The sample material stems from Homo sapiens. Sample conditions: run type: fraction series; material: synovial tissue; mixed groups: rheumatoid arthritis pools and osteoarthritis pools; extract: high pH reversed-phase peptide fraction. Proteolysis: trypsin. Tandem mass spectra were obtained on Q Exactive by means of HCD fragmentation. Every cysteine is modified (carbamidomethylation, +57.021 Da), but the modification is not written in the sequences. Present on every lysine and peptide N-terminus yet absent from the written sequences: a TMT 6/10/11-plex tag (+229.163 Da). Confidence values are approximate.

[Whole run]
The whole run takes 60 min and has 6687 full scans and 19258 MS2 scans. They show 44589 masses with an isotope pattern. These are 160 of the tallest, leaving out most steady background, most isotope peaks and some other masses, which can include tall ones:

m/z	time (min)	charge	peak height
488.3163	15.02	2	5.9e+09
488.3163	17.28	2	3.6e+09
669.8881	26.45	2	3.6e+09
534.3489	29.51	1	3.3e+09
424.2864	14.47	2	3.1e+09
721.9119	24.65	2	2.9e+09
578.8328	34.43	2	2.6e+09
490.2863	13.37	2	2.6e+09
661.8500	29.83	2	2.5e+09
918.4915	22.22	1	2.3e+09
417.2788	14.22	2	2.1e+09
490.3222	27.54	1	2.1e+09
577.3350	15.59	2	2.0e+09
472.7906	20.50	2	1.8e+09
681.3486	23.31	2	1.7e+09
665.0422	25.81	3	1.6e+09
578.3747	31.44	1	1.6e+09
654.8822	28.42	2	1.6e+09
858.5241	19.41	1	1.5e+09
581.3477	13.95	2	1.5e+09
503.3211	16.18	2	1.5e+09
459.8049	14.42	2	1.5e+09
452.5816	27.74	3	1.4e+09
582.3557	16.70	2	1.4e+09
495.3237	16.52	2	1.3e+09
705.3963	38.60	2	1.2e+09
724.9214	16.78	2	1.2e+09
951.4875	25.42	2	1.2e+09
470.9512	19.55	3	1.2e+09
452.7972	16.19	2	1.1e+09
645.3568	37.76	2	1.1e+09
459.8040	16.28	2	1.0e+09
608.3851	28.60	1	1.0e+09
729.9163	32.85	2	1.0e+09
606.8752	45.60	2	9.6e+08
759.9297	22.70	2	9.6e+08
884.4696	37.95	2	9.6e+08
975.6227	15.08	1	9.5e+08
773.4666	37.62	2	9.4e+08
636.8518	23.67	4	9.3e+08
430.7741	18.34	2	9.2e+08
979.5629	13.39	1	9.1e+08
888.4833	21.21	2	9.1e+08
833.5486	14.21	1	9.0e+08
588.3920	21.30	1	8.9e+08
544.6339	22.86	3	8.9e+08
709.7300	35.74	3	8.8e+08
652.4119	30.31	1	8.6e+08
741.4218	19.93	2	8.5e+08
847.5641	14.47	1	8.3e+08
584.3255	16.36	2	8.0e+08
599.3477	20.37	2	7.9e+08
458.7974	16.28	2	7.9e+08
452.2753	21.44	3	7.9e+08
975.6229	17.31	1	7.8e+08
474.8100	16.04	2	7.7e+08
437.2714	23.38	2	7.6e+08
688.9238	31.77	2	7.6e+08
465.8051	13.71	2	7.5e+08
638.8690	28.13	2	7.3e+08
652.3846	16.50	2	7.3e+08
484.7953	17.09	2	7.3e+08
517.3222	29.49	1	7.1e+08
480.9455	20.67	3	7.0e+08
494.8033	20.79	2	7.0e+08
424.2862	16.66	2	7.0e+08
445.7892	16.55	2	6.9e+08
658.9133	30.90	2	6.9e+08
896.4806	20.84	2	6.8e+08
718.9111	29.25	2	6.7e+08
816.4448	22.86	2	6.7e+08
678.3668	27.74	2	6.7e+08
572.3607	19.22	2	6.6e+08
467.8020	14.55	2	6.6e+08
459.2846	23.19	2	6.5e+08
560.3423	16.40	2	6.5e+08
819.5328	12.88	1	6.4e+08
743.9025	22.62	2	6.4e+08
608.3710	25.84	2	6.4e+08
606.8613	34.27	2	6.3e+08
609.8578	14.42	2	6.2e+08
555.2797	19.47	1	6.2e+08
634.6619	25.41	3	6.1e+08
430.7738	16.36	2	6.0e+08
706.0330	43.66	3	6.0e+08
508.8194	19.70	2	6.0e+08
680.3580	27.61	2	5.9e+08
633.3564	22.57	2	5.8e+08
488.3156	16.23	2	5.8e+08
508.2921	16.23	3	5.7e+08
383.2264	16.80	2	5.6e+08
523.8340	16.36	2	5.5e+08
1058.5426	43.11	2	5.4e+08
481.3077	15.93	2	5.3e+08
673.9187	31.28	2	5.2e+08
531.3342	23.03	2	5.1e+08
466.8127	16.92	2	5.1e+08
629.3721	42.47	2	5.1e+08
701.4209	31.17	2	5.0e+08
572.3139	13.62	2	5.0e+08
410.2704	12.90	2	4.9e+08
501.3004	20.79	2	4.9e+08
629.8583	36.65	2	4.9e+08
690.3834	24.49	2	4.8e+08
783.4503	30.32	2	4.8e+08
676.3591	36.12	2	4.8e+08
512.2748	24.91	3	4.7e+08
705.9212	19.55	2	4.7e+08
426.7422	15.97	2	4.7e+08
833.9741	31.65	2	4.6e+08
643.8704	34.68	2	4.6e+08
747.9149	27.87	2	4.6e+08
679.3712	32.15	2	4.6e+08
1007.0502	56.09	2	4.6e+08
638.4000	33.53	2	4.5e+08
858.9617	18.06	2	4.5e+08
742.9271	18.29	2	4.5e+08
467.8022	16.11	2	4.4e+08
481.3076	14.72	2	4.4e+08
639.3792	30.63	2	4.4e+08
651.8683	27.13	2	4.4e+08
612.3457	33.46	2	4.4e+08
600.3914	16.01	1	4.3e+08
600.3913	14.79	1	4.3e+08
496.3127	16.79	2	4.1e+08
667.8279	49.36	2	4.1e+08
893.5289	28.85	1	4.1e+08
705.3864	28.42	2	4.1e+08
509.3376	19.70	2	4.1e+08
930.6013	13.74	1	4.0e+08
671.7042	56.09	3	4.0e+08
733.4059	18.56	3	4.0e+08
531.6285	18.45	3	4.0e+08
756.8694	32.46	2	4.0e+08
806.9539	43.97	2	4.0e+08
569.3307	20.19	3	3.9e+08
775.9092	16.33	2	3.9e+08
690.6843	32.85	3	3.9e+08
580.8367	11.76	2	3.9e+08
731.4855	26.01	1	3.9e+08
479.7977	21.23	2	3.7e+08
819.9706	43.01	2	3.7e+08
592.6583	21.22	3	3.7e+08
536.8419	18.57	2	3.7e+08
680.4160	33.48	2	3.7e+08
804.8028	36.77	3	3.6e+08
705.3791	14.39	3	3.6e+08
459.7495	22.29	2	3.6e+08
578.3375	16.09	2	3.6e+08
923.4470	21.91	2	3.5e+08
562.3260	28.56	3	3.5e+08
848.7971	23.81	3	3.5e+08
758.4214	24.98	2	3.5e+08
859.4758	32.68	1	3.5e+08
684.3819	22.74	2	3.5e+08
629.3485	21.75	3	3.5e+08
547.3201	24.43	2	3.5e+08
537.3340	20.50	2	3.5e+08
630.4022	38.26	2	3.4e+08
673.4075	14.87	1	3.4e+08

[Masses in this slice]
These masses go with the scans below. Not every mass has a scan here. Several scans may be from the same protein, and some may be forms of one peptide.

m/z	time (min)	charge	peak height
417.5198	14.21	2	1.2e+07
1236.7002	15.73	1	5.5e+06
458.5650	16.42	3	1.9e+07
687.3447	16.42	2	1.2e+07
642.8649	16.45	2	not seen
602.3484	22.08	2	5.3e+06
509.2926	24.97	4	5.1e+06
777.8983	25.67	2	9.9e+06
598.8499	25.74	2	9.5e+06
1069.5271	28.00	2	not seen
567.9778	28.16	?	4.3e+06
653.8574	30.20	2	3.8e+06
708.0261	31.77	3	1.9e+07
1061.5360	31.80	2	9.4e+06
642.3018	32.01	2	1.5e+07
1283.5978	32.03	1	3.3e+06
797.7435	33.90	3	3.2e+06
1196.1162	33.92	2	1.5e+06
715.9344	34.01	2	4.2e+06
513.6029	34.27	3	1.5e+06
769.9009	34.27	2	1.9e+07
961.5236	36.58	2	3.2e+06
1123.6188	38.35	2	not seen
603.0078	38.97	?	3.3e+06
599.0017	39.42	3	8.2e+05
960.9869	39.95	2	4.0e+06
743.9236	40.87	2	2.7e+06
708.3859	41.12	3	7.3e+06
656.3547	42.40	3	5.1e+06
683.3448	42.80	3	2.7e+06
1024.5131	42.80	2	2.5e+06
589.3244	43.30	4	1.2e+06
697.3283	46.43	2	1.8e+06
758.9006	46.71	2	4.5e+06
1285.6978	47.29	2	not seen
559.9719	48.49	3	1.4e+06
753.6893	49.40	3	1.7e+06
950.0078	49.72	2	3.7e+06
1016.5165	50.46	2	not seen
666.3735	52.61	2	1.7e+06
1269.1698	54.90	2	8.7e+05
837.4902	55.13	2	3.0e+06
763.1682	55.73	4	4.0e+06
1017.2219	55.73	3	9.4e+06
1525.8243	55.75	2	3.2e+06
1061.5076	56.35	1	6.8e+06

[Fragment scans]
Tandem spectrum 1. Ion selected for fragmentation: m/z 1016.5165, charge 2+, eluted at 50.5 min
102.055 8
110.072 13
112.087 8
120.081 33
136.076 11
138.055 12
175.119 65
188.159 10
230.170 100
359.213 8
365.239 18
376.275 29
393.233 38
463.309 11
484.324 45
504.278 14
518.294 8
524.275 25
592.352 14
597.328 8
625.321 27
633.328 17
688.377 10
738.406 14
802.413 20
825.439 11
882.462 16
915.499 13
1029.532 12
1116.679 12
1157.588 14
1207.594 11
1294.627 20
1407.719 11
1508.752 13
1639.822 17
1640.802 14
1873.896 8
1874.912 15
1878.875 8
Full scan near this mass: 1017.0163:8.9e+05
Peptide call: YMTISGFQIEETIDR, confident, 99%
Fragment matches:
- imm(E), 102.055
- imm(R-NH3), 112.087
- imm(F), 120.081
- imm(Y), 136.076
- y1, 175.119
- intact tag, 230.170
- a1, 365.239
- b1, 393.233
- y4, 504.278
- b2, 524.275
- a3, 597.328
- b3, 625.321
- y5, 633.328
- b4, 738.406
- b5, 825.439
- b6, 882.462
- b7, 1029.532
- b8, 1157.588
- y10, 1207.594
- y11, 1294.627
- y12, 1407.719
- y13, 1508.752

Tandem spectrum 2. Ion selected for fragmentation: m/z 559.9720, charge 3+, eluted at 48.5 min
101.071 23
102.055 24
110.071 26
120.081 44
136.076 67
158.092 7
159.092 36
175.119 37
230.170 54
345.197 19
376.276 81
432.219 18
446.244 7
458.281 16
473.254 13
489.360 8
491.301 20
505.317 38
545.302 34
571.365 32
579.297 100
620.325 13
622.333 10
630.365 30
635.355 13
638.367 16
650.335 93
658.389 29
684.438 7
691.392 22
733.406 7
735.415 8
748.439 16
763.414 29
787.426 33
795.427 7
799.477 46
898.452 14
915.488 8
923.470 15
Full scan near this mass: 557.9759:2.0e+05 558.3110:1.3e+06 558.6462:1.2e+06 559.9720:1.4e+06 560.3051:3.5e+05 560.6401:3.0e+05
Peptide call: YADALQEIIQER, confident, 99%
Fragment matches:
- imm(Q), 101.071
- imm(E), 102.055
- imm(Y), 136.076
- y1-NH3, 158.092
- y1, 175.119
- intact tag, 230.170
- y3, 432.219
- y4, 545.302
- b3, 579.297
- b4, 650.335
- y5, 658.389
- b5, 763.414
- y6, 787.426
- y7-NH3, 898.452
- y7, 915.488

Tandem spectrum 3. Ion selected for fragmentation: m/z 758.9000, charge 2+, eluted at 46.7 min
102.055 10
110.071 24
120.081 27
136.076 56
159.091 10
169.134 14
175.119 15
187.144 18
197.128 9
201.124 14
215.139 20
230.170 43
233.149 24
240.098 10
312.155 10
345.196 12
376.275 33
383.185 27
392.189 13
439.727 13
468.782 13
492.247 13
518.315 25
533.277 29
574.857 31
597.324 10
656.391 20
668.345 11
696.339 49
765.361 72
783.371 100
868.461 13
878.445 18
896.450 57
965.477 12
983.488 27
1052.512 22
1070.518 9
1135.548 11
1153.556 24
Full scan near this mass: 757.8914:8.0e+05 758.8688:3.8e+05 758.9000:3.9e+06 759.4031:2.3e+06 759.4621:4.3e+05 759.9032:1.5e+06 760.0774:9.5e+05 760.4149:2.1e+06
Peptide call: DSTYSLSSTLTL, confident, 99%
Fragment matches:
- imm(Y), 136.076
- internal-SL, 201.124
- y2-H2O, 215.139
- intact tag, 230.170
- y2, 233.149
- b1, 345.196
- b3, 533.277
- a4, 668.345
- b4, 696.339
- b5-H2O, 765.361
- b5, 783.371
- a6, 868.461
- b6-H2O, 878.445
- b6, 896.450
- b7-H2O, 965.477
- b7, 983.488
- b8-H2O, 1052.512
- b8, 1070.518
- b9-H2O, 1153.556

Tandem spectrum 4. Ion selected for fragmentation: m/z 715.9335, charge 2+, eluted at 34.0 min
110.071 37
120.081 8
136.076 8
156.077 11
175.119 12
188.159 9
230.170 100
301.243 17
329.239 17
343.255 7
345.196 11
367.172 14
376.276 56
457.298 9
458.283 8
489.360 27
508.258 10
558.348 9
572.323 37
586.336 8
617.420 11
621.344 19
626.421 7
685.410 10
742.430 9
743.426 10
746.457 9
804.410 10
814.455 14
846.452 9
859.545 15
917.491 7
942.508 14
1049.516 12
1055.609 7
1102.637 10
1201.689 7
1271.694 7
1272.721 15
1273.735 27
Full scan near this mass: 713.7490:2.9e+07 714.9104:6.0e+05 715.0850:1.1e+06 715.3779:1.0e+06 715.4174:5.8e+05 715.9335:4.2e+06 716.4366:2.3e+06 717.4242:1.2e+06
Peptide call: VQDIEQLK, confident, 99%
Fragment matches:
- intact tag, 230.170
- a1, 301.243
- b1, 329.239
- y1, 376.276
- b2, 457.298
- y2, 489.360
- b3, 572.323
- y3, 617.420
- b4, 685.410
- y4, 746.457
- b5, 814.455
- y5, 859.545
- b6, 942.508
- y7, 1102.637

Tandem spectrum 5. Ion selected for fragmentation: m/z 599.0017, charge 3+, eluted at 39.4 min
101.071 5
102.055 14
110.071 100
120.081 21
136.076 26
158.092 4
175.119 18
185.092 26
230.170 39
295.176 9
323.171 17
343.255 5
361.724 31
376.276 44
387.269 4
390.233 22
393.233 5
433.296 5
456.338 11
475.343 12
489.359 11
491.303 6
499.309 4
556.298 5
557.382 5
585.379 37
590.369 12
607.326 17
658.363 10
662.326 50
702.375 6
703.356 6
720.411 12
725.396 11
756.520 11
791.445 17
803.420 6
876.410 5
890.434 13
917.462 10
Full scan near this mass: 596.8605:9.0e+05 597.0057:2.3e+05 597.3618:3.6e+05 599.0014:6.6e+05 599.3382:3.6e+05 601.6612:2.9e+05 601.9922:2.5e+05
Peptide call: LIEHGVNTAEDLVR, confident, 99%
Fragment matches:
- imm(E), 102.055
- imm(H), 110.071
- y1-NH3, 158.092
- y1, 175.119
- intact tag, 230.170
- b1, 343.255
- b4²⁺, 361.724
- y3, 387.269
- b5²⁺, 390.233
- b2, 456.338
- a3, 557.382
- b3, 585.379
- y6, 702.375
- y7, 803.420
- y8, 917.462

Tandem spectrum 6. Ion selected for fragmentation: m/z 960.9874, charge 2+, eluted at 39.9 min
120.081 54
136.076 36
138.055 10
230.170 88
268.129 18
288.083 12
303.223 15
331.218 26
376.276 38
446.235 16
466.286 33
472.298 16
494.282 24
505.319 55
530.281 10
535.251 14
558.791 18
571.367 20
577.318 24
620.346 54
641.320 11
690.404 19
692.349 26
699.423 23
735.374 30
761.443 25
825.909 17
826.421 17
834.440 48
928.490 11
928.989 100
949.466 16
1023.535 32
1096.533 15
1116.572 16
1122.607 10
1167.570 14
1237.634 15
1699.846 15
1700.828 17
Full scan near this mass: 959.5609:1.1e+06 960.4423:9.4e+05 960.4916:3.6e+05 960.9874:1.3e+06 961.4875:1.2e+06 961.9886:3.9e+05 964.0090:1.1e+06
Peptide call: TYM[Oxidation]LAFDVN[Deamidated]DEK, confident, 99%
Fragment matches:
- imm(F), 120.081
- imm(Y), 136.076
- intact tag, 230.170
- a1, 303.223
- b1, 331.218
- y1, 376.276
- a2, 466.286
- b2, 494.282
- y2, 505.319
- b3-CH4SO, 577.318
- y3, 620.346
- b3, 641.320
- b4-CH4SO, 690.404
- y4, 735.374
- b5-CH4SO, 761.443
- y5, 834.440
- precursor-CH4SO²⁺, 928.989
- y6, 949.466
- b7-CH4SO, 1023.535
- y7, 1096.533
- b8-CH4SO, 1122.607
- y8, 1167.570
- b9-CH4SO, 1237.634

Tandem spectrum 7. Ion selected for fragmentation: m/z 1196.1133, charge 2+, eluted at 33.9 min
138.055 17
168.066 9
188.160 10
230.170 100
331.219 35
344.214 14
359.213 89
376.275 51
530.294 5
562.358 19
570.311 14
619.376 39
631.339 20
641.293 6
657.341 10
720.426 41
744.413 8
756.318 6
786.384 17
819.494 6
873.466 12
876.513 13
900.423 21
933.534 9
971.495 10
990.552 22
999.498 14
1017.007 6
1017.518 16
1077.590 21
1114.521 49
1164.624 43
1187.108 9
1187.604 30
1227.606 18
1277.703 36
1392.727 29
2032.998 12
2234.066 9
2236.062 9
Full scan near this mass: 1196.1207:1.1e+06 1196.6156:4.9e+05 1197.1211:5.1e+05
Peptide call: EPNSENVDISSGGGVTGWK, confident, 99%
Fragment matches:
- intact tag, 230.170
- a1, 331.219
- b1, 359.213
- y1, 376.275
- y9-H2O²⁺, 530.294
- y2, 562.358
- b3, 570.311
- y3, 619.376
- internal-PNSENV, 641.293
- b4, 657.341
- y4, 720.426
- b5, 786.384
- y5, 819.494
- y6, 876.513
- b6, 900.423
- y7, 933.534
- a7, 971.495
- y8, 990.552
- b7, 999.498
- y18²⁺, 1017.007
- y9, 1077.590
- b8, 1114.521
- y10, 1164.624
- precursor-H2O²⁺, 1187.108
- precursor-NH3²⁺, 1187.604
- b9, 1227.606
- y11, 1277.703
- y12, 1392.727
- y18, 2032.998

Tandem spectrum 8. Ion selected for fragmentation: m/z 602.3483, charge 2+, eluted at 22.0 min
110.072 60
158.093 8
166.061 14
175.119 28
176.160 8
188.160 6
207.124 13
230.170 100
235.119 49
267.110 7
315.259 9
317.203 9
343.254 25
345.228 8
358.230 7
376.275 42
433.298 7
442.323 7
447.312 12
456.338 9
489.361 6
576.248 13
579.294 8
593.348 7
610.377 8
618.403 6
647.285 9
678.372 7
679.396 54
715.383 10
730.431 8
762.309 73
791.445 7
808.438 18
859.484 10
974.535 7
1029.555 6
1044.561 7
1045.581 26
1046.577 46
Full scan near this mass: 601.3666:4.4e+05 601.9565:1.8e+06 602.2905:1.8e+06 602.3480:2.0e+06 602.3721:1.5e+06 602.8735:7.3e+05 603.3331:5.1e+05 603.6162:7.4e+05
Peptide call: SLATQELGR, fairly confident, 90%
Fragment matches:
- y1-NH3, 158.093
- y1, 175.119
- intact tag, 230.170
- b1, 317.203
- y3, 345.228
- precursor-H2O²⁺, 593.348
- b5, 730.431
- b6, 859.484

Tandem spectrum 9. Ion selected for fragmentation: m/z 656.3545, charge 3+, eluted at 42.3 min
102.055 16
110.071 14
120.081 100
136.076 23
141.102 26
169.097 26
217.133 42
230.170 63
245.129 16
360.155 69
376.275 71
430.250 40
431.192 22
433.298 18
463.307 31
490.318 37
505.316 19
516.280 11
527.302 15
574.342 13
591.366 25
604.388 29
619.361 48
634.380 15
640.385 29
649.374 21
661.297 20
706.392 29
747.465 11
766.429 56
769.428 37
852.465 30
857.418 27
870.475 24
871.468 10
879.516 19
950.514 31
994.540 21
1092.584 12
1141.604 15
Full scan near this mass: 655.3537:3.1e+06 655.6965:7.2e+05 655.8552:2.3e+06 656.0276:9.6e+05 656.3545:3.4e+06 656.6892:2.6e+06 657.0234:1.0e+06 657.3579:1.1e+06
Peptide call: AEPLETFPFDQSK, confident, 99%
Fragment matches:
- imm(E), 102.055
- imm(F), 120.081
- internal-FP-CO, 217.133
- intact tag, 230.170
- internal-FP, 245.129
- internal-PFD, 360.155
- y1, 376.275
- b2, 430.250
- y2, 463.307
- b3, 527.302
- y3-NH3, 574.342
- y3, 591.366
- b4, 640.385
- y4, 706.392
- b5, 769.428
- b6-H2O, 852.465
- b6, 870.475
- y6, 950.514

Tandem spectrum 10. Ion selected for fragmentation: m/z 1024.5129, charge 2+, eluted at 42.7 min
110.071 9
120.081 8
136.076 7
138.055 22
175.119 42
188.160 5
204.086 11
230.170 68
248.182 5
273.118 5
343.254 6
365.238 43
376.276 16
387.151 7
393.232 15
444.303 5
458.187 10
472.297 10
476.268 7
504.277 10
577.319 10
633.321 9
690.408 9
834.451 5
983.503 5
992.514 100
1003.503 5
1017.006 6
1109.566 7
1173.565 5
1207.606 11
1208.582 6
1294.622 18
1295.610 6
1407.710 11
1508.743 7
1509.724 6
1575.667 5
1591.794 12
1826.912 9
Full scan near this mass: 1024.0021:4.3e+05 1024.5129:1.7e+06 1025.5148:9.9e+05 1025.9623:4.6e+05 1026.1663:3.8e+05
Relative to scan 1, this peptide measures about 15.99 Da heavier. Shared peaks include that scan's b1, y1, y4, y5, y10, y11, y12 and y13.
Peptide call: YM[Oxidation]TISGFQIEETIDR, confident, 99%
Fragment matches:
- imm(F), 120.081
- imm(Y), 136.076
- y1, 175.119
- intact tag, 230.170
- y2-NH3, 273.118
- a1, 365.238
- b1, 393.232
- b2-CH4SO, 476.268
- y4, 504.277
- b3-CH4SO, 577.319
- y5, 633.321
- b6-CH4SO, 834.451
- precursor-CH4SO²⁺, 992.514
- y8, 1003.503
- y10, 1207.606
- y11, 1294.622
- y12, 1407.710
- y13, 1508.743
- y14-CH4SO, 1591.794

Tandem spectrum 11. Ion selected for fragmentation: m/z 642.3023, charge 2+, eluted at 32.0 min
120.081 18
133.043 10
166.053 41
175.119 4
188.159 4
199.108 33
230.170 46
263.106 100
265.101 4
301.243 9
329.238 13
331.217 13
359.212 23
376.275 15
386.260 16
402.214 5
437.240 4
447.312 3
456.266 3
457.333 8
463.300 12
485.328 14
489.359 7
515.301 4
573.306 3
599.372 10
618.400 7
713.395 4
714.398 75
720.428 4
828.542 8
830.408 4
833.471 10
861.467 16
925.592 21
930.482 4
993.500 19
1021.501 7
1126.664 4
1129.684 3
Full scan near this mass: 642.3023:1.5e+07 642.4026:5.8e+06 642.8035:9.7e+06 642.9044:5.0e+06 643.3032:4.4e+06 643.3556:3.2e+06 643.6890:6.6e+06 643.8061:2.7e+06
Peptide call: VGVNDFCPM[Oxidation], fairly confident, 95% or VGVNDFCP[Oxidation]M, doubtful, 5%
Fragment matches (best match):
- imm(F), 120.081
- imm(C(cam)), 133.043
- y1, 166.053
- y2-CH4SO, 199.108
- intact tag, 230.170
- y2, 263.106
- a1, 301.243
- b1, 329.238
- b2, 386.260
- a3, 457.333
- b3, 485.328
- b4, 599.372
- b5, 714.398
- a6, 833.471
- b6, 861.467
- a7, 993.500
- b7, 1021.501

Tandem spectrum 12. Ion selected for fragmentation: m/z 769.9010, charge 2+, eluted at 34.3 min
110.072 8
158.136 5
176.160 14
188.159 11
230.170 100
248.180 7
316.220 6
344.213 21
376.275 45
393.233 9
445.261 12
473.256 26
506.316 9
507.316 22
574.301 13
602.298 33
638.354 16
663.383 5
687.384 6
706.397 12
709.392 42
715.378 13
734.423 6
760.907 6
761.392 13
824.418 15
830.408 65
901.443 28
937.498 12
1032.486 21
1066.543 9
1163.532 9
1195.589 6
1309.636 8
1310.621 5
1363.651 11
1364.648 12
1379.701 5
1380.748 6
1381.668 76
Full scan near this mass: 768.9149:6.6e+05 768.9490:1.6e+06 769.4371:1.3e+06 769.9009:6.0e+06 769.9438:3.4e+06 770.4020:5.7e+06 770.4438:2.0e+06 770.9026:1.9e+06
Peptide call: NEELDAMMK, confident, 99%
Fragment matches:
- intact tag, 230.170
- a1, 316.220
- b1, 344.213
- y1, 376.275
- a2, 445.261
- b2, 473.256
- y2, 507.316
- a3, 574.301
- b3, 602.298
- y3, 638.354
- a4, 687.384
- y4, 709.392
- b4, 715.378
- precursor-NH3²⁺, 761.392
- y5, 824.418
- b5, 830.408
- b6, 901.443
- y6, 937.498
- b7, 1032.486
- y7, 1066.543
- b8, 1163.532
- y8, 1195.589

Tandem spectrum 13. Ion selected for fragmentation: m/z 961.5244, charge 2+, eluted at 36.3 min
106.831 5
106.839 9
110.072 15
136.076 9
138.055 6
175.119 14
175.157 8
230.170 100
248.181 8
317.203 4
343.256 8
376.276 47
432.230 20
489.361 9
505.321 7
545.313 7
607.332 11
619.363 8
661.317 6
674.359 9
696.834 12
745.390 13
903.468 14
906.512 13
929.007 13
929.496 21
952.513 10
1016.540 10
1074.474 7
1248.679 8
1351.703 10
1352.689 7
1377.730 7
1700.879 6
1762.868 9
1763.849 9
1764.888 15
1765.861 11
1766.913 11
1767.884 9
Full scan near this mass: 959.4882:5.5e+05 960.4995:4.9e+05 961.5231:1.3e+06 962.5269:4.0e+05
Peptide call: SDLETQISSLNEK, confident, 99%
Fragment matches:
- intact tag, 230.170
- b1, 317.203
- y1, 376.276
- b2, 432.230
- y2, 505.321
- b3, 545.313
- y3, 619.363
- b4, 674.359
- b6, 903.468
- y6, 906.512
- precursor-H2O²⁺, 952.513
- b7, 1016.540
- y10, 1377.730

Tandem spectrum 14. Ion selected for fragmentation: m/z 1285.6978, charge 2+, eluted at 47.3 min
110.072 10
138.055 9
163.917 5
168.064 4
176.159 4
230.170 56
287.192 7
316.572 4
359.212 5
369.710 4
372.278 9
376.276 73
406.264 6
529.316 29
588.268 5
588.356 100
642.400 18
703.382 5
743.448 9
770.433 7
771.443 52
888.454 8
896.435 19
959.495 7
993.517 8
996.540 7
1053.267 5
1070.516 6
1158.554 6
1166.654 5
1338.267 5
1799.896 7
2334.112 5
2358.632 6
Peptide call: GLELEPGAGLFVAQAGGADPDK, confident, 99%
Fragment matches:
- intact tag, 230.170
- b1, 287.192
- a2, 372.278
- y1, 376.276
- b3, 529.316
- y3, 588.356
- b4, 642.400
- y4, 703.382
- a5, 743.448
- b5, 771.443
- y7, 888.454
- y8, 959.495
- b8, 996.540
- y9-NH3, 1070.516
- b10, 1166.654

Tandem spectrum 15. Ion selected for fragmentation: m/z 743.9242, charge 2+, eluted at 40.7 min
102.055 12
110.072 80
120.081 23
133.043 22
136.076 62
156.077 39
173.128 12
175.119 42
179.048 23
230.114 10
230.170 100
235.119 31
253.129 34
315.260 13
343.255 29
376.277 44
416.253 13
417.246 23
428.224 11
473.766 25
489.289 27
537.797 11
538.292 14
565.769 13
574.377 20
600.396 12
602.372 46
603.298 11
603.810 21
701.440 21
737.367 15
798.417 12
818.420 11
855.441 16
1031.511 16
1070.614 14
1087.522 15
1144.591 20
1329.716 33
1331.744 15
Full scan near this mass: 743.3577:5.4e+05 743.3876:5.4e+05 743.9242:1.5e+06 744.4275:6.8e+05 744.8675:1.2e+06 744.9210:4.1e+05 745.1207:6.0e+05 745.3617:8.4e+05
Peptide call: LLGSVQQDLER, confident, 99%
Fragment matches:
- imm(E), 102.055
- y1, 175.119
- intact tag, 230.170
- a1, 315.260
- b1, 343.255
- y3, 417.246
- b4, 600.396
- y9, 1031.511
- b8, 1070.614
- y10, 1144.591

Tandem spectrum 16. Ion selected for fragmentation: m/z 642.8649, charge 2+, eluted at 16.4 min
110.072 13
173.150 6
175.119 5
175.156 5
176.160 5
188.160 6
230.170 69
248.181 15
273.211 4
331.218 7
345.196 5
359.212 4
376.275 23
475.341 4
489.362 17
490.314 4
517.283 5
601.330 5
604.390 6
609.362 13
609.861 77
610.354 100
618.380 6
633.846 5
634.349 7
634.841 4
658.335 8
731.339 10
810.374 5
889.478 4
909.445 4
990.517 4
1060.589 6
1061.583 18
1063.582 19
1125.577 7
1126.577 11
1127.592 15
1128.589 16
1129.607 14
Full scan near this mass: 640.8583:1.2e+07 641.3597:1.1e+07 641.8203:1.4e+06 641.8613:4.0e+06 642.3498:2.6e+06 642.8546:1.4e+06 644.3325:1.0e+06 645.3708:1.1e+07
Peptide call: SYNSEVK, fairly confident, 90%
Fragment matches:
- intact tag, 230.170
- y1, 376.275
- y2, 475.341
- y3, 604.390
- precursor-H2O²⁺, 633.846
- precursor-NH3²⁺, 634.349
- b5, 810.374
- b6, 909.445

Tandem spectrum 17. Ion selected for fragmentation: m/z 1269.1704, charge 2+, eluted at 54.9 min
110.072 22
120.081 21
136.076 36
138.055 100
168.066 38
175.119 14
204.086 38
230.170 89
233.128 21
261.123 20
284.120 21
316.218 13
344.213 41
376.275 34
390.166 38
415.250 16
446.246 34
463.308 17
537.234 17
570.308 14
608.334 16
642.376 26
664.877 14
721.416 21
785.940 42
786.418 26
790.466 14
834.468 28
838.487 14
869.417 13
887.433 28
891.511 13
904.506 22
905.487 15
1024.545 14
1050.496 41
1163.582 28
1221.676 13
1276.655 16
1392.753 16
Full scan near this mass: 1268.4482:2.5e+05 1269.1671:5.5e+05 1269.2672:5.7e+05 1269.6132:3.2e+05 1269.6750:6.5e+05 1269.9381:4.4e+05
Peptide call: NALNIGMVEEVLQSSDETK via the M+2 peak, doubtful, 35%
Fragment matches:
- intact tag, 230.170
- a1, 316.218
- b1, 344.213
- y1, 376.275
- b2, 415.250
- b4, 642.376

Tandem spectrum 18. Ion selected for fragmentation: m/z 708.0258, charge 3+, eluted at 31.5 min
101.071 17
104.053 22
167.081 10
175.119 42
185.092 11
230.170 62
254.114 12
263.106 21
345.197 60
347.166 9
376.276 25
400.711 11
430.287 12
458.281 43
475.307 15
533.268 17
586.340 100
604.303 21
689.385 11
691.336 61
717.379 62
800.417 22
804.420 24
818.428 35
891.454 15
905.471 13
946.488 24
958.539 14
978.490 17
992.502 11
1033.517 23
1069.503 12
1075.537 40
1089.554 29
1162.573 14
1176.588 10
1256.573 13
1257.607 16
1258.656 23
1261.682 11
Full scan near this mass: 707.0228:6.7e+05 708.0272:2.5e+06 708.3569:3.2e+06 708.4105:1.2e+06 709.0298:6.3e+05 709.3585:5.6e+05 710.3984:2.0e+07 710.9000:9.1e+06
Peptide call: DIQMTQSPSTLSASVGDR, confident, 99%
Fragment matches:
- imm(Q), 101.071
- imm(M), 104.053
- internal-SP-H2O, 167.081
- y1, 175.119
- internal-SP, 185.092
- intact tag, 230.170
- b1, 345.197
- y3, 347.166
- a2, 430.287
- b2, 458.281
- y5, 533.268
- b3, 586.340
- y6, 604.303
- a4, 689.385
- y7, 691.336
- b4, 717.379
- b5-H2O, 800.417
- y8, 804.420
- b5, 818.428
- y9, 905.471
- b6, 946.488
- y10, 992.502
- b7, 1033.517
- y11, 1089.554
- y12, 1176.588

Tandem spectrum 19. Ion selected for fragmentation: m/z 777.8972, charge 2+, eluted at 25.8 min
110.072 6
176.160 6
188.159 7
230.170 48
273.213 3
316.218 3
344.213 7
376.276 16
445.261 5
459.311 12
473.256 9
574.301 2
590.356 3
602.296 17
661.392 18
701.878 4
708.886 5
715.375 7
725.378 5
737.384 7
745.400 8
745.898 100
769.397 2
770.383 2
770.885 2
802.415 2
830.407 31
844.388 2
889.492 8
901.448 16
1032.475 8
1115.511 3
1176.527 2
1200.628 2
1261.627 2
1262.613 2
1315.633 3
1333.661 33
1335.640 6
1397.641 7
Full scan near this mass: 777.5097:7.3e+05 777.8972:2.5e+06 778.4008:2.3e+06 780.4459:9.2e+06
Against scan 12, the neutral mass is about 15.99 Da heavier. Recurring here: scan 12's b1, b2, b3, b4, b5, b6, b7 and y1. Shifted by that mass: scan 12's y4 to 725.378.
Peptide call: NEELDAMM[Oxidation]K, fairly confident, 90% or NEELDAM[Oxidation]MK, doubtful, 10%
Fragment matches (best match):
- intact tag, 230.170
- a1, 316.218
- b1, 344.213
- y1, 376.276
- a2, 445.261
- y2-CH4SO, 459.311
- b2, 473.256
- a3, 574.301
- b3, 602.296
- y4-CH4SO, 661.392
- b4, 715.375
- y4, 725.378
- precursor-CH4SO²⁺, 745.898
- precursor-NH3²⁺, 769.397
- a5, 802.415
- b5, 830.407
- b6, 901.448
- b7, 1032.475

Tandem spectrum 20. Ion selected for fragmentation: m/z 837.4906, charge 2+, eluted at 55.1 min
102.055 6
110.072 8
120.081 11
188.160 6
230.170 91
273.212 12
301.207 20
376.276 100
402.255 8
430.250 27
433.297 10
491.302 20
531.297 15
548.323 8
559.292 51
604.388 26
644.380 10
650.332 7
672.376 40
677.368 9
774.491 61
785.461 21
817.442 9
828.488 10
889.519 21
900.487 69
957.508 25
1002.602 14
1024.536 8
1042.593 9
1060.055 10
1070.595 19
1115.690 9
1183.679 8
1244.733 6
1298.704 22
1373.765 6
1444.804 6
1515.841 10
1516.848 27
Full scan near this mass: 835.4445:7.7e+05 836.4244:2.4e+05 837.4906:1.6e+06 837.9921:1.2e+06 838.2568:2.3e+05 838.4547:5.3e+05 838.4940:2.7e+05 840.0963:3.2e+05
Peptide call: AEELLDGILDK, confident, 99%
Fragment matches:
- imm(E), 102.055
- intact tag, 230.170
- a1, 273.212
- b1, 301.207
- y1, 376.276
- a2, 402.255
- b2, 430.250
- y2, 491.302
- a3, 531.297
- b3, 559.292
- y3, 604.388
- a4, 644.380
- b4, 672.376
- y5, 774.491
- b5, 785.461
- precursor-H2O²⁺, 828.488
- y6, 889.519
- b6, 900.487
- b7, 957.508
- y7, 1002.602
- a8, 1042.593
- b8, 1070.595
- y8, 1115.690
- b9, 1183.679
- y9, 1244.733
- b10, 1298.704
- y10, 1373.765

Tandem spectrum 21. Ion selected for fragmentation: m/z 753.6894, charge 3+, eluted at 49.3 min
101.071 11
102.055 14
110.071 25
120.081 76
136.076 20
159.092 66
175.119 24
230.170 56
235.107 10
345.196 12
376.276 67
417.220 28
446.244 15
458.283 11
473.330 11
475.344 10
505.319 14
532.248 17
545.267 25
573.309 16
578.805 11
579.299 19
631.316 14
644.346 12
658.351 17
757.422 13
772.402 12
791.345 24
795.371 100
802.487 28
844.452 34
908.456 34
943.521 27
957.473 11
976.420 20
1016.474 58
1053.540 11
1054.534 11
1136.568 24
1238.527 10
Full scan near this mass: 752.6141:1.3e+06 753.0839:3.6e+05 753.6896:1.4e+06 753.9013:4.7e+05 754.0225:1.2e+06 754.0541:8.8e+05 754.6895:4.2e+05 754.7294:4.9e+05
Peptide call: FSDTDLLDFGQCVDQNR, confident, 99%
Fragment matches:
- imm(Q), 101.071
- imm(F), 120.081
- y1, 175.119
- intact tag, 230.170
- y3, 417.220
- y4, 532.248
- b3, 579.299
- y5, 631.316
- y6, 791.345
- b5, 795.371
- b6, 908.456
- y8, 976.420
- b8, 1136.568
- y10, 1238.527

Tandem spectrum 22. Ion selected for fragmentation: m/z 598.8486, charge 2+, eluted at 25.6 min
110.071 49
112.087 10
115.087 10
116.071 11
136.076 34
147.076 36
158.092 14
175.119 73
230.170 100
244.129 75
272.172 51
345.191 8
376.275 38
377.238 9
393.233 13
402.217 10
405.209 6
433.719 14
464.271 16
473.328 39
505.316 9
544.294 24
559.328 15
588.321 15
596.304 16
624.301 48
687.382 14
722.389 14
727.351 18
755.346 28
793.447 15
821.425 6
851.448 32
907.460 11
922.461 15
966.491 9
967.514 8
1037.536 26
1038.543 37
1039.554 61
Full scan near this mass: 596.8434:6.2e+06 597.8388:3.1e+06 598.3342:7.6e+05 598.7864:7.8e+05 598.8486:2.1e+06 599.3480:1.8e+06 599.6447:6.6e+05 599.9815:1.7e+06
Peptide call: unassigned

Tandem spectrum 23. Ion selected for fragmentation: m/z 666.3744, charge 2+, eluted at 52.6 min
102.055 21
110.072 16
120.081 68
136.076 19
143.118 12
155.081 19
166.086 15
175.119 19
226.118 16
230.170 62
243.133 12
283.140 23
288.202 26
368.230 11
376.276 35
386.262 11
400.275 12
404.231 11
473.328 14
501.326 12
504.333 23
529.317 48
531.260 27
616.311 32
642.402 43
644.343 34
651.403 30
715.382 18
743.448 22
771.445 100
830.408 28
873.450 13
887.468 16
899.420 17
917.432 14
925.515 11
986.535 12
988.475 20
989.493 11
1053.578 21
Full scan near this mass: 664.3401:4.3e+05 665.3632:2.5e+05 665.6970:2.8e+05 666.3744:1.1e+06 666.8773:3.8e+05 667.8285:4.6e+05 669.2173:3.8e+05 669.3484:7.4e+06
Against scan 14, the neutral mass is about 1238.65 Da lighter. The peaks in common include scan 14's b3, b4 and b5.
Peptide call: GLELEPGAGLF, confident, 99%
Fragment matches:
- imm(E), 102.055
- imm(F), 120.081
- y1, 166.086
- internal-PGA, 226.118
- intact tag, 230.170
- internal-PGAG, 283.140
- b2, 400.275
- a3, 501.326
- b3, 529.317
- b4, 642.402
- a5, 743.448
- b5, 771.445
- b7, 925.515
- b9, 1053.578

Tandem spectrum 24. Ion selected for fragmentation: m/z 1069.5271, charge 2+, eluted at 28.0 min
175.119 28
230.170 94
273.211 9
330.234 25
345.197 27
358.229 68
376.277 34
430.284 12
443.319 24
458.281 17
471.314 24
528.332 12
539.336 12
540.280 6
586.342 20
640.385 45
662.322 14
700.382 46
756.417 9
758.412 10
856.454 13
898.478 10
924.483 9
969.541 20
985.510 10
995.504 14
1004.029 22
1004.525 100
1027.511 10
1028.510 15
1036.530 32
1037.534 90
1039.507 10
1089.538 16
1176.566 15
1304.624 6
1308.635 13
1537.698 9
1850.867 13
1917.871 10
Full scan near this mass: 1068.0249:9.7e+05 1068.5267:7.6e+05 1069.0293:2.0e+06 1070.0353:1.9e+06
Against scan 18, the neutral mass is about 15.98 Da heavier. Recurring here: that scan's b1, b2, b3, y1, y11 and y12.
Peptide call: DIQM[Oxidation]TQSPSTLSASVGDR, fairly confident, 90%
Fragment matches:
- y1, 175.119
- intact tag, 230.170
- b1, 345.197
- a2, 430.284
- b2, 458.281
- b3, 586.342
- b6-CH4SO, 898.478
- b7-CH4SO, 985.510
- precursor-CH4SO²⁺, 1037.534
- y11, 1089.538
- y12, 1176.566
- y13, 1304.624

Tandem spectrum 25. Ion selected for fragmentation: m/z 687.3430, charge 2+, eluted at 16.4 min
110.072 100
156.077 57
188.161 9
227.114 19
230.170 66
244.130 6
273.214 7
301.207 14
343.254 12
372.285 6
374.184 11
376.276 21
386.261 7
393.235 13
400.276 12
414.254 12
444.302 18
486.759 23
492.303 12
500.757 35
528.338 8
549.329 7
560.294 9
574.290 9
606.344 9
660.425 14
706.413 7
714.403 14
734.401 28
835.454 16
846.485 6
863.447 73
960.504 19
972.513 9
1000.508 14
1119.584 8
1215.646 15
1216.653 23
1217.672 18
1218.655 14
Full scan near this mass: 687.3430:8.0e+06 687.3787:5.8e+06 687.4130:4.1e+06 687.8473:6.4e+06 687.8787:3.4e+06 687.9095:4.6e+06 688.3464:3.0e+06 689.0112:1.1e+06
Peptide call: YVGGQEHFAH, confident, 99%
Fragment matches:
- imm(H), 110.072
- y1, 156.077
- y2, 227.114
- intact tag, 230.170
- y3, 374.184
- b1, 393.235
- b2, 492.303
- b7²⁺, 500.757
- b3, 549.329
- b8²⁺, 574.290
- b4, 606.344
- a5, 706.413
- b5, 734.401
- a6, 835.454
- b6, 863.447
- a7, 972.513
- b7, 1000.508

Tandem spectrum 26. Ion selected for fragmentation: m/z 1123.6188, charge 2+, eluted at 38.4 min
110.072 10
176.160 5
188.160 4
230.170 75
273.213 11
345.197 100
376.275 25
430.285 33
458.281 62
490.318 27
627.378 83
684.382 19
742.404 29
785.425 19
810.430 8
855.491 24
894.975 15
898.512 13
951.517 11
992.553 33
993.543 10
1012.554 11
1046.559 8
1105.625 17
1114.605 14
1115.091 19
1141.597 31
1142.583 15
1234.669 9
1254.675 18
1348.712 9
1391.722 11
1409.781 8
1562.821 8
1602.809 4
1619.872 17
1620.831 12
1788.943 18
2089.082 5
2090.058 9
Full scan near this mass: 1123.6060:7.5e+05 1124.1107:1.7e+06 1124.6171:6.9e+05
Peptide call: DLPETLNELHLDHNK, fairly confident, 90%
Fragment matches:
- imm(H), 110.072
- intact tag, 230.170
- b1, 345.197
- y1, 376.275
- a2, 430.285
- b2, 458.281
- y2, 490.318
- y3, 627.378
- b4, 684.382
- y4, 742.404
- b5, 785.425
- b12²⁺, 810.430
- y5, 855.491
- y13²⁺, 894.975
- b6, 898.512
- y14²⁺, 951.517
- y6, 992.553
- b7, 1012.554
- y7, 1105.625
- precursor-H2O²⁺, 1114.605
- precursor-NH3²⁺, 1115.091
- b8, 1141.597
- y8, 1234.669
- b9, 1254.675
- y9, 1348.712
- b10, 1391.722
- y11, 1562.821
- b12-NH3, 1602.809
- b12, 1619.872
- y13, 1788.943

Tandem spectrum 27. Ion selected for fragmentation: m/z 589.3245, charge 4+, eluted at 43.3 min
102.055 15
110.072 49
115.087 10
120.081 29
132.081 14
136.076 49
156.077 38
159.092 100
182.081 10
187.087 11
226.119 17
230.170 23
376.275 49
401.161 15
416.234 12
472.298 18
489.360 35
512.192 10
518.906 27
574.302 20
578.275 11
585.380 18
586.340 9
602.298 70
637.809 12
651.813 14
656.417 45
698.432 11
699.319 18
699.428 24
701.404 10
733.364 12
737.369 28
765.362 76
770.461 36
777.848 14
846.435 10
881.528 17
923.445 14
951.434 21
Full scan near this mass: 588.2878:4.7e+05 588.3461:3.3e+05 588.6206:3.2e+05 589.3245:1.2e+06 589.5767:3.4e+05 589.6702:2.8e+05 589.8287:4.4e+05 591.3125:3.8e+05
Peptide call: EDGTTLHDGFHDLVVLK, fairly confident, 90%
Fragment matches:
- imm(E), 102.055
- imm(H), 110.072
- imm(F), 120.081
- intact tag, 230.170
- y1, 376.275
- y2, 489.360
- b12³⁺, 518.906
- b9²⁺, 578.275
- b10²⁺, 651.813
- b5, 733.364
- b12²⁺, 777.848
- b6, 846.435

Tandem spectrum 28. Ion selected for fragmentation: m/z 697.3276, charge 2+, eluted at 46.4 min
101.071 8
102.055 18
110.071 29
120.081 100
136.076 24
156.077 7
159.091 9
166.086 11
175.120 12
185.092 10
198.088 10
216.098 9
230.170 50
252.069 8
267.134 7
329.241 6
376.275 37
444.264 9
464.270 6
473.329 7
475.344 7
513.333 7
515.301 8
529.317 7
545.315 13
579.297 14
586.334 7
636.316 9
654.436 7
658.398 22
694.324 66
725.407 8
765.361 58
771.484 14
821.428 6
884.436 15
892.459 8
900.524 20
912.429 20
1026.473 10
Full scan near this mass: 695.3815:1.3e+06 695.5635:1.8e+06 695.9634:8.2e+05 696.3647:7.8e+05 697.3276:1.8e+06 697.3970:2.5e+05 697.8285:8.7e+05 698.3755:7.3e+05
Peptide call: FSDDAFNTTF, confident, 99%
Fragment matches:
- imm(F), 120.081
- y1, 166.086
- internal-NT-H2O, 198.088
- internal-NT, 216.098
- intact tag, 230.170
- y2, 267.134
- b2, 464.270
- b3, 579.297
- b4, 694.324
- b5, 765.361
- a6, 884.436
- b6, 912.429
- b7, 1026.473

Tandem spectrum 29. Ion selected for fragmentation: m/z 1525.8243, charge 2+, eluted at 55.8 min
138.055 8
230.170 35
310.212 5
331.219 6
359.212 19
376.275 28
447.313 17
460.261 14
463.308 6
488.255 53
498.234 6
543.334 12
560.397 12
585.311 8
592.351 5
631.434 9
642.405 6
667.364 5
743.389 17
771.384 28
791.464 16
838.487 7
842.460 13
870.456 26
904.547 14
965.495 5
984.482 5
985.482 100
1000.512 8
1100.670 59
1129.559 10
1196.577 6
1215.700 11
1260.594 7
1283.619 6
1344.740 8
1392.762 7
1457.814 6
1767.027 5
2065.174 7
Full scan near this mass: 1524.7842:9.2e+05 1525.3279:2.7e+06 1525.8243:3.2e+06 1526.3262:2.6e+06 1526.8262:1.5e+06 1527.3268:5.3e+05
Peptide call: EEPWVDPNSPVLLEDPVLCALAK via the M+1 peak, confident, 99%
Fragment matches:
- intact tag, 230.170
- internal-PVL, 310.212
- a1, 331.219
- b1, 359.212
- y1, 376.275
- y2, 447.313
- a2, 460.261
- b2, 488.255
- internal-PWVD, 498.234
- y3, 560.397
- b3, 585.311
- y4, 631.434
- internal-PVLLED, 667.364
- a4, 743.389
- b4, 771.384
- y5, 791.464
- a5, 842.460
- b5, 870.456
- y6, 904.547
- b6, 985.482
- y8, 1100.670
- b8, 1196.577
- y9, 1215.700
- b9, 1283.619
- y10, 1344.740
- y11, 1457.814
- y14, 1767.027

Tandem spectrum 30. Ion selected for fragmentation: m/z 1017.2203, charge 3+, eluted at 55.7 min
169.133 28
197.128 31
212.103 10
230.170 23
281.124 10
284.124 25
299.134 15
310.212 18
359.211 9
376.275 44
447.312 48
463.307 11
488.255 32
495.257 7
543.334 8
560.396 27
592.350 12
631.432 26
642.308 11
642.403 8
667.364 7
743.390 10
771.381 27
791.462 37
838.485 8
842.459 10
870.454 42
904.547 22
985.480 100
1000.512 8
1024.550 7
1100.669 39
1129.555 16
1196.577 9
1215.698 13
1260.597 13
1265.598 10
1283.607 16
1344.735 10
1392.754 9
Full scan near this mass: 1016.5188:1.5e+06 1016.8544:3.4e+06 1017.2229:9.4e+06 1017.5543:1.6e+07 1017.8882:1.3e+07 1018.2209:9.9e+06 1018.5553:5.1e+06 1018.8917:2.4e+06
Peptide call: EEPWVDPNSPVLLEDPVLCALAK, confident, 99%
Fragment matches:
- internal-PV-CO, 169.133
- internal-PV, 197.128
- internal-PN, 212.103
- intact tag, 230.170
- internal-PNS-H2O, 281.124
- internal-PNS, 299.134
- internal-PVL, 310.212
- b1, 359.211
- y1, 376.275
- y2, 447.312
- b2, 488.255
- internal-PNSPV, 495.257
- y3, 560.396
- y4, 631.432
- internal-PVLLED, 667.364
- a4, 743.390
- b4, 771.381
- y5, 791.462
- a5, 842.459
- b5, 870.454
- y6, 904.547
- b6, 985.480
- y8, 1100.669
- b8, 1196.577
- y9, 1215.698
- b9-H2O, 1265.598
- b9, 1283.607
- y10, 1344.735

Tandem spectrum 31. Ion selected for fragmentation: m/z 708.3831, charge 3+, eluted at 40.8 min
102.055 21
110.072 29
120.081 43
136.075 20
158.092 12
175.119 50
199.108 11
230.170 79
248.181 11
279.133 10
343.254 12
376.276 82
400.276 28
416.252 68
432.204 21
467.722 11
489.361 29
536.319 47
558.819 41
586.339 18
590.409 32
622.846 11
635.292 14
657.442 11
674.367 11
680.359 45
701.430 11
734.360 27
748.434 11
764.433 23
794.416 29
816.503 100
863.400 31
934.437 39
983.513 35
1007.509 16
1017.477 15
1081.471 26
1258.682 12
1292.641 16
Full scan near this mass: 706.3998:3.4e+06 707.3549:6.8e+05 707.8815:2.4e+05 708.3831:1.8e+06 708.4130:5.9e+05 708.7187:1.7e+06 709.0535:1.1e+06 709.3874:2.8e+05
Peptide call: KEDLGDQDLDTFLR, fairly confident, 90%
Fragment matches:
- imm(E), 102.055
- imm(F), 120.081
- y1-NH3, 158.092
- y1, 175.119
- intact tag, 230.170
- b3²⁺, 416.252
- y4, 536.319
- b6²⁺, 558.819
- b7²⁺, 622.846
- b8²⁺, 680.359
- y6, 764.433
- b10²⁺, 794.416
- y8, 1007.509
- y11, 1292.641

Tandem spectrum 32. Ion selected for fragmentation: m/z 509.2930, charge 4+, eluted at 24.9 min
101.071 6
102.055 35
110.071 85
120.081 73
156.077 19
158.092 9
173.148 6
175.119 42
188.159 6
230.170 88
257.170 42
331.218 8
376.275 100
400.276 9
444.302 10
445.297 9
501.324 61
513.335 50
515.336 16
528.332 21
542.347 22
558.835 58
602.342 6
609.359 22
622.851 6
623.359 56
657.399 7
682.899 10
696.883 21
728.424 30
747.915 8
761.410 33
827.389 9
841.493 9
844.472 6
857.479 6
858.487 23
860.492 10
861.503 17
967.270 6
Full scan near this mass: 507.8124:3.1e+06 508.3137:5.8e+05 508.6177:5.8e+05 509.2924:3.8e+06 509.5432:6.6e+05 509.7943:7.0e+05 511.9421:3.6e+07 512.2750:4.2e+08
Peptide call: TLAEKDEFEHK, confident, 99%
Fragment matches:
- imm(E), 102.055
- imm(H), 110.071
- imm(F), 120.081
- intact tag, 230.170
- y2²⁺, 257.170
- b1, 331.218
- y1, 376.275
- b2, 444.302
- b5²⁺, 501.324
- y2, 513.335
- b3, 515.336
- b6²⁺, 558.835
- b7²⁺, 623.359
- b8²⁺, 696.883
- b9²⁺, 761.410

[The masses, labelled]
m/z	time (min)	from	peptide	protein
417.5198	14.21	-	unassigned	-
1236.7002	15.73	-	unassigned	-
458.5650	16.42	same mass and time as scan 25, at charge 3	YVGGQEHFAH	ORM1
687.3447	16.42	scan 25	YVGGQEHFAH	ORM1
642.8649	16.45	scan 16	SYNSEVK	CD109
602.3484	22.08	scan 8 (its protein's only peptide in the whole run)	SLATQELGR	PLXNC1 (rests on one peptide)
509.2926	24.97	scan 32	TLAEKDEFEHK	HSPA1A
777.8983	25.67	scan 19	NEELDAMM[Oxidation]K (site uncertain)	MYL11
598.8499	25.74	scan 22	unassigned	-
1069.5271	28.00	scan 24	DIQM[Oxidation]TQSPSTLSASVGDR	Immunoglobulin kappa light chain (P0DOX7) (or a close relative)
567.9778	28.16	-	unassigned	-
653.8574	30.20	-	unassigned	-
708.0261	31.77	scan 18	DIQMTQSPSTLSASVGDR	Immunoglobulin kappa light chain (P0DOX7) (or a close relative)
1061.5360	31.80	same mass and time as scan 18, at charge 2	DIQMTQSPSTLSASVGDR	Immunoglobulin kappa light chain (P0DOX7) (or a close relative)
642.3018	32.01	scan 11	VGVNDFCPM[Oxidation] (site uncertain)	BGN
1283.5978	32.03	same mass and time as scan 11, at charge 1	VGVNDFCPM[Oxidation] (site uncertain)	BGN
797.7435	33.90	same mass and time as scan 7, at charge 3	EPNSENVDISSGGGVTGWK	RAB10
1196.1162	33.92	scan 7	EPNSENVDISSGGGVTGWK	RAB10
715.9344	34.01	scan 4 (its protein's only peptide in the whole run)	VQDIEQLK	PDS5B (rests on one peptide)
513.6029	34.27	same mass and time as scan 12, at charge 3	NEELDAMMK	MYL11
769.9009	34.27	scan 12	NEELDAMMK	MYL11
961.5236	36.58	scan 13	SDLETQISSLNEK	UACA
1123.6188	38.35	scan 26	DLPETLNELHLDHNK	BGN
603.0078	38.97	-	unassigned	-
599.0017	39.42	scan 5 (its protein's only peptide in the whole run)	LIEHGVNTAEDLVR	CRLF3 (rests on one peptide)
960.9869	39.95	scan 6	TYM[Oxidation]LAFDVN[Deamidated]DEK	ORM1
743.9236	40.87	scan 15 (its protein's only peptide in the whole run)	LLGSVQQDLER	PBXIP1 (rests on one peptide)
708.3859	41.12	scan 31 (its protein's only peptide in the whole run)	KEDLGDQDLDTFLR	GIMAP8 (rests on one peptide)
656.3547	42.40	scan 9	AEPLETFPFDQSK	SQOR
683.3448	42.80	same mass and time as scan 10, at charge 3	YM[Oxidation]TISGFQIEETIDR	ANXA5
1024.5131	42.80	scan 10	YM[Oxidation]TISGFQIEETIDR	ANXA5
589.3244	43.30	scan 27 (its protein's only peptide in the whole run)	EDGTTLHDGFHDLVVLK	DOCK2 (rests on one peptide)
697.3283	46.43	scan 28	FSDDAFNTTF	RAB10
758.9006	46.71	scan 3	DSTYSLSSTLTL	Immunoglobulin kappa light chain (P0DOX7) (or a close relative)
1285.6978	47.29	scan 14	GLELEPGAGLFVAQAGGADPDK	COL18A1
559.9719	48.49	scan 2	YADALQEIIQER	SQOR
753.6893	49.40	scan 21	FSDTDLLDFGQCVDQNR	NPL
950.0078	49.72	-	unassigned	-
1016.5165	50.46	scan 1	YMTISGFQIEETIDR	ANXA5
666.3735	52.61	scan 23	GLELEPGAGLF	COL18A1
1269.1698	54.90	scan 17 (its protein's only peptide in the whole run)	NALNIGMVEEVLQSSDETK via the M+2 peak (only a guess)	ECHDC1, if the peptide is right (rests on one peptide)
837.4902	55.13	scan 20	AEELLDGILDK	NPL
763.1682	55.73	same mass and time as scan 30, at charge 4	EEPWVDPNSPVLLEDPVLCALAK	AKR1C1 (or a close relative)
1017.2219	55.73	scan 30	EEPWVDPNSPVLLEDPVLCALAK	AKR1C1 (or a close relative)
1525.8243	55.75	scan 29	EEPWVDPNSPVLLEDPVLCALAK via the M+1 peak	AKR1C1 (or a close relative)
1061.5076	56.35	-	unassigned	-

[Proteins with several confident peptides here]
- Scans 2 and 9: 2 peptides of Sulfide:quinone oxidoreductase, mitochondrial (SQOR, Q9Y6N5). These scans cover residues 242-253 and 397-409 of its 450 residues.
- Scans 3, 18 and 24: 2 peptides of Immunoglobulin kappa light chain (P0DOX7). These scans cover residues 1-18 and 170-181 of its 214 residues. Each could also come from a close relative.
- Scans 6 and 25: 2 peptides of Alpha-1-acid glycoprotein 1 (ORM1, P02763). These scans cover residues 109-118 and 127-138 of its 201 residues.
- Scans 7 and 28: 2 peptides of Ras-related protein Rab-10 (RAB10, P61026). These scans cover residues 29-38 and 178-196 of its 200 residues.
- Scans 11 and 26: 2 peptides of Biglycan (BGN, P21810). These scans cover residues 226-240 and 315-323 of its 368 residues.
- Scans 14 and 23: 2 peptides of Collagen alpha-1(XVIII) chain (COL18A1, P39060). These scans cover residues 609-630 of its 1754 residues.
- Scans 20 and 21: 2 peptides of N-acetylneuraminate lyase (NPL, Q9BXD5). These scans cover residues 155-165 and 174-190 of its 320 residues.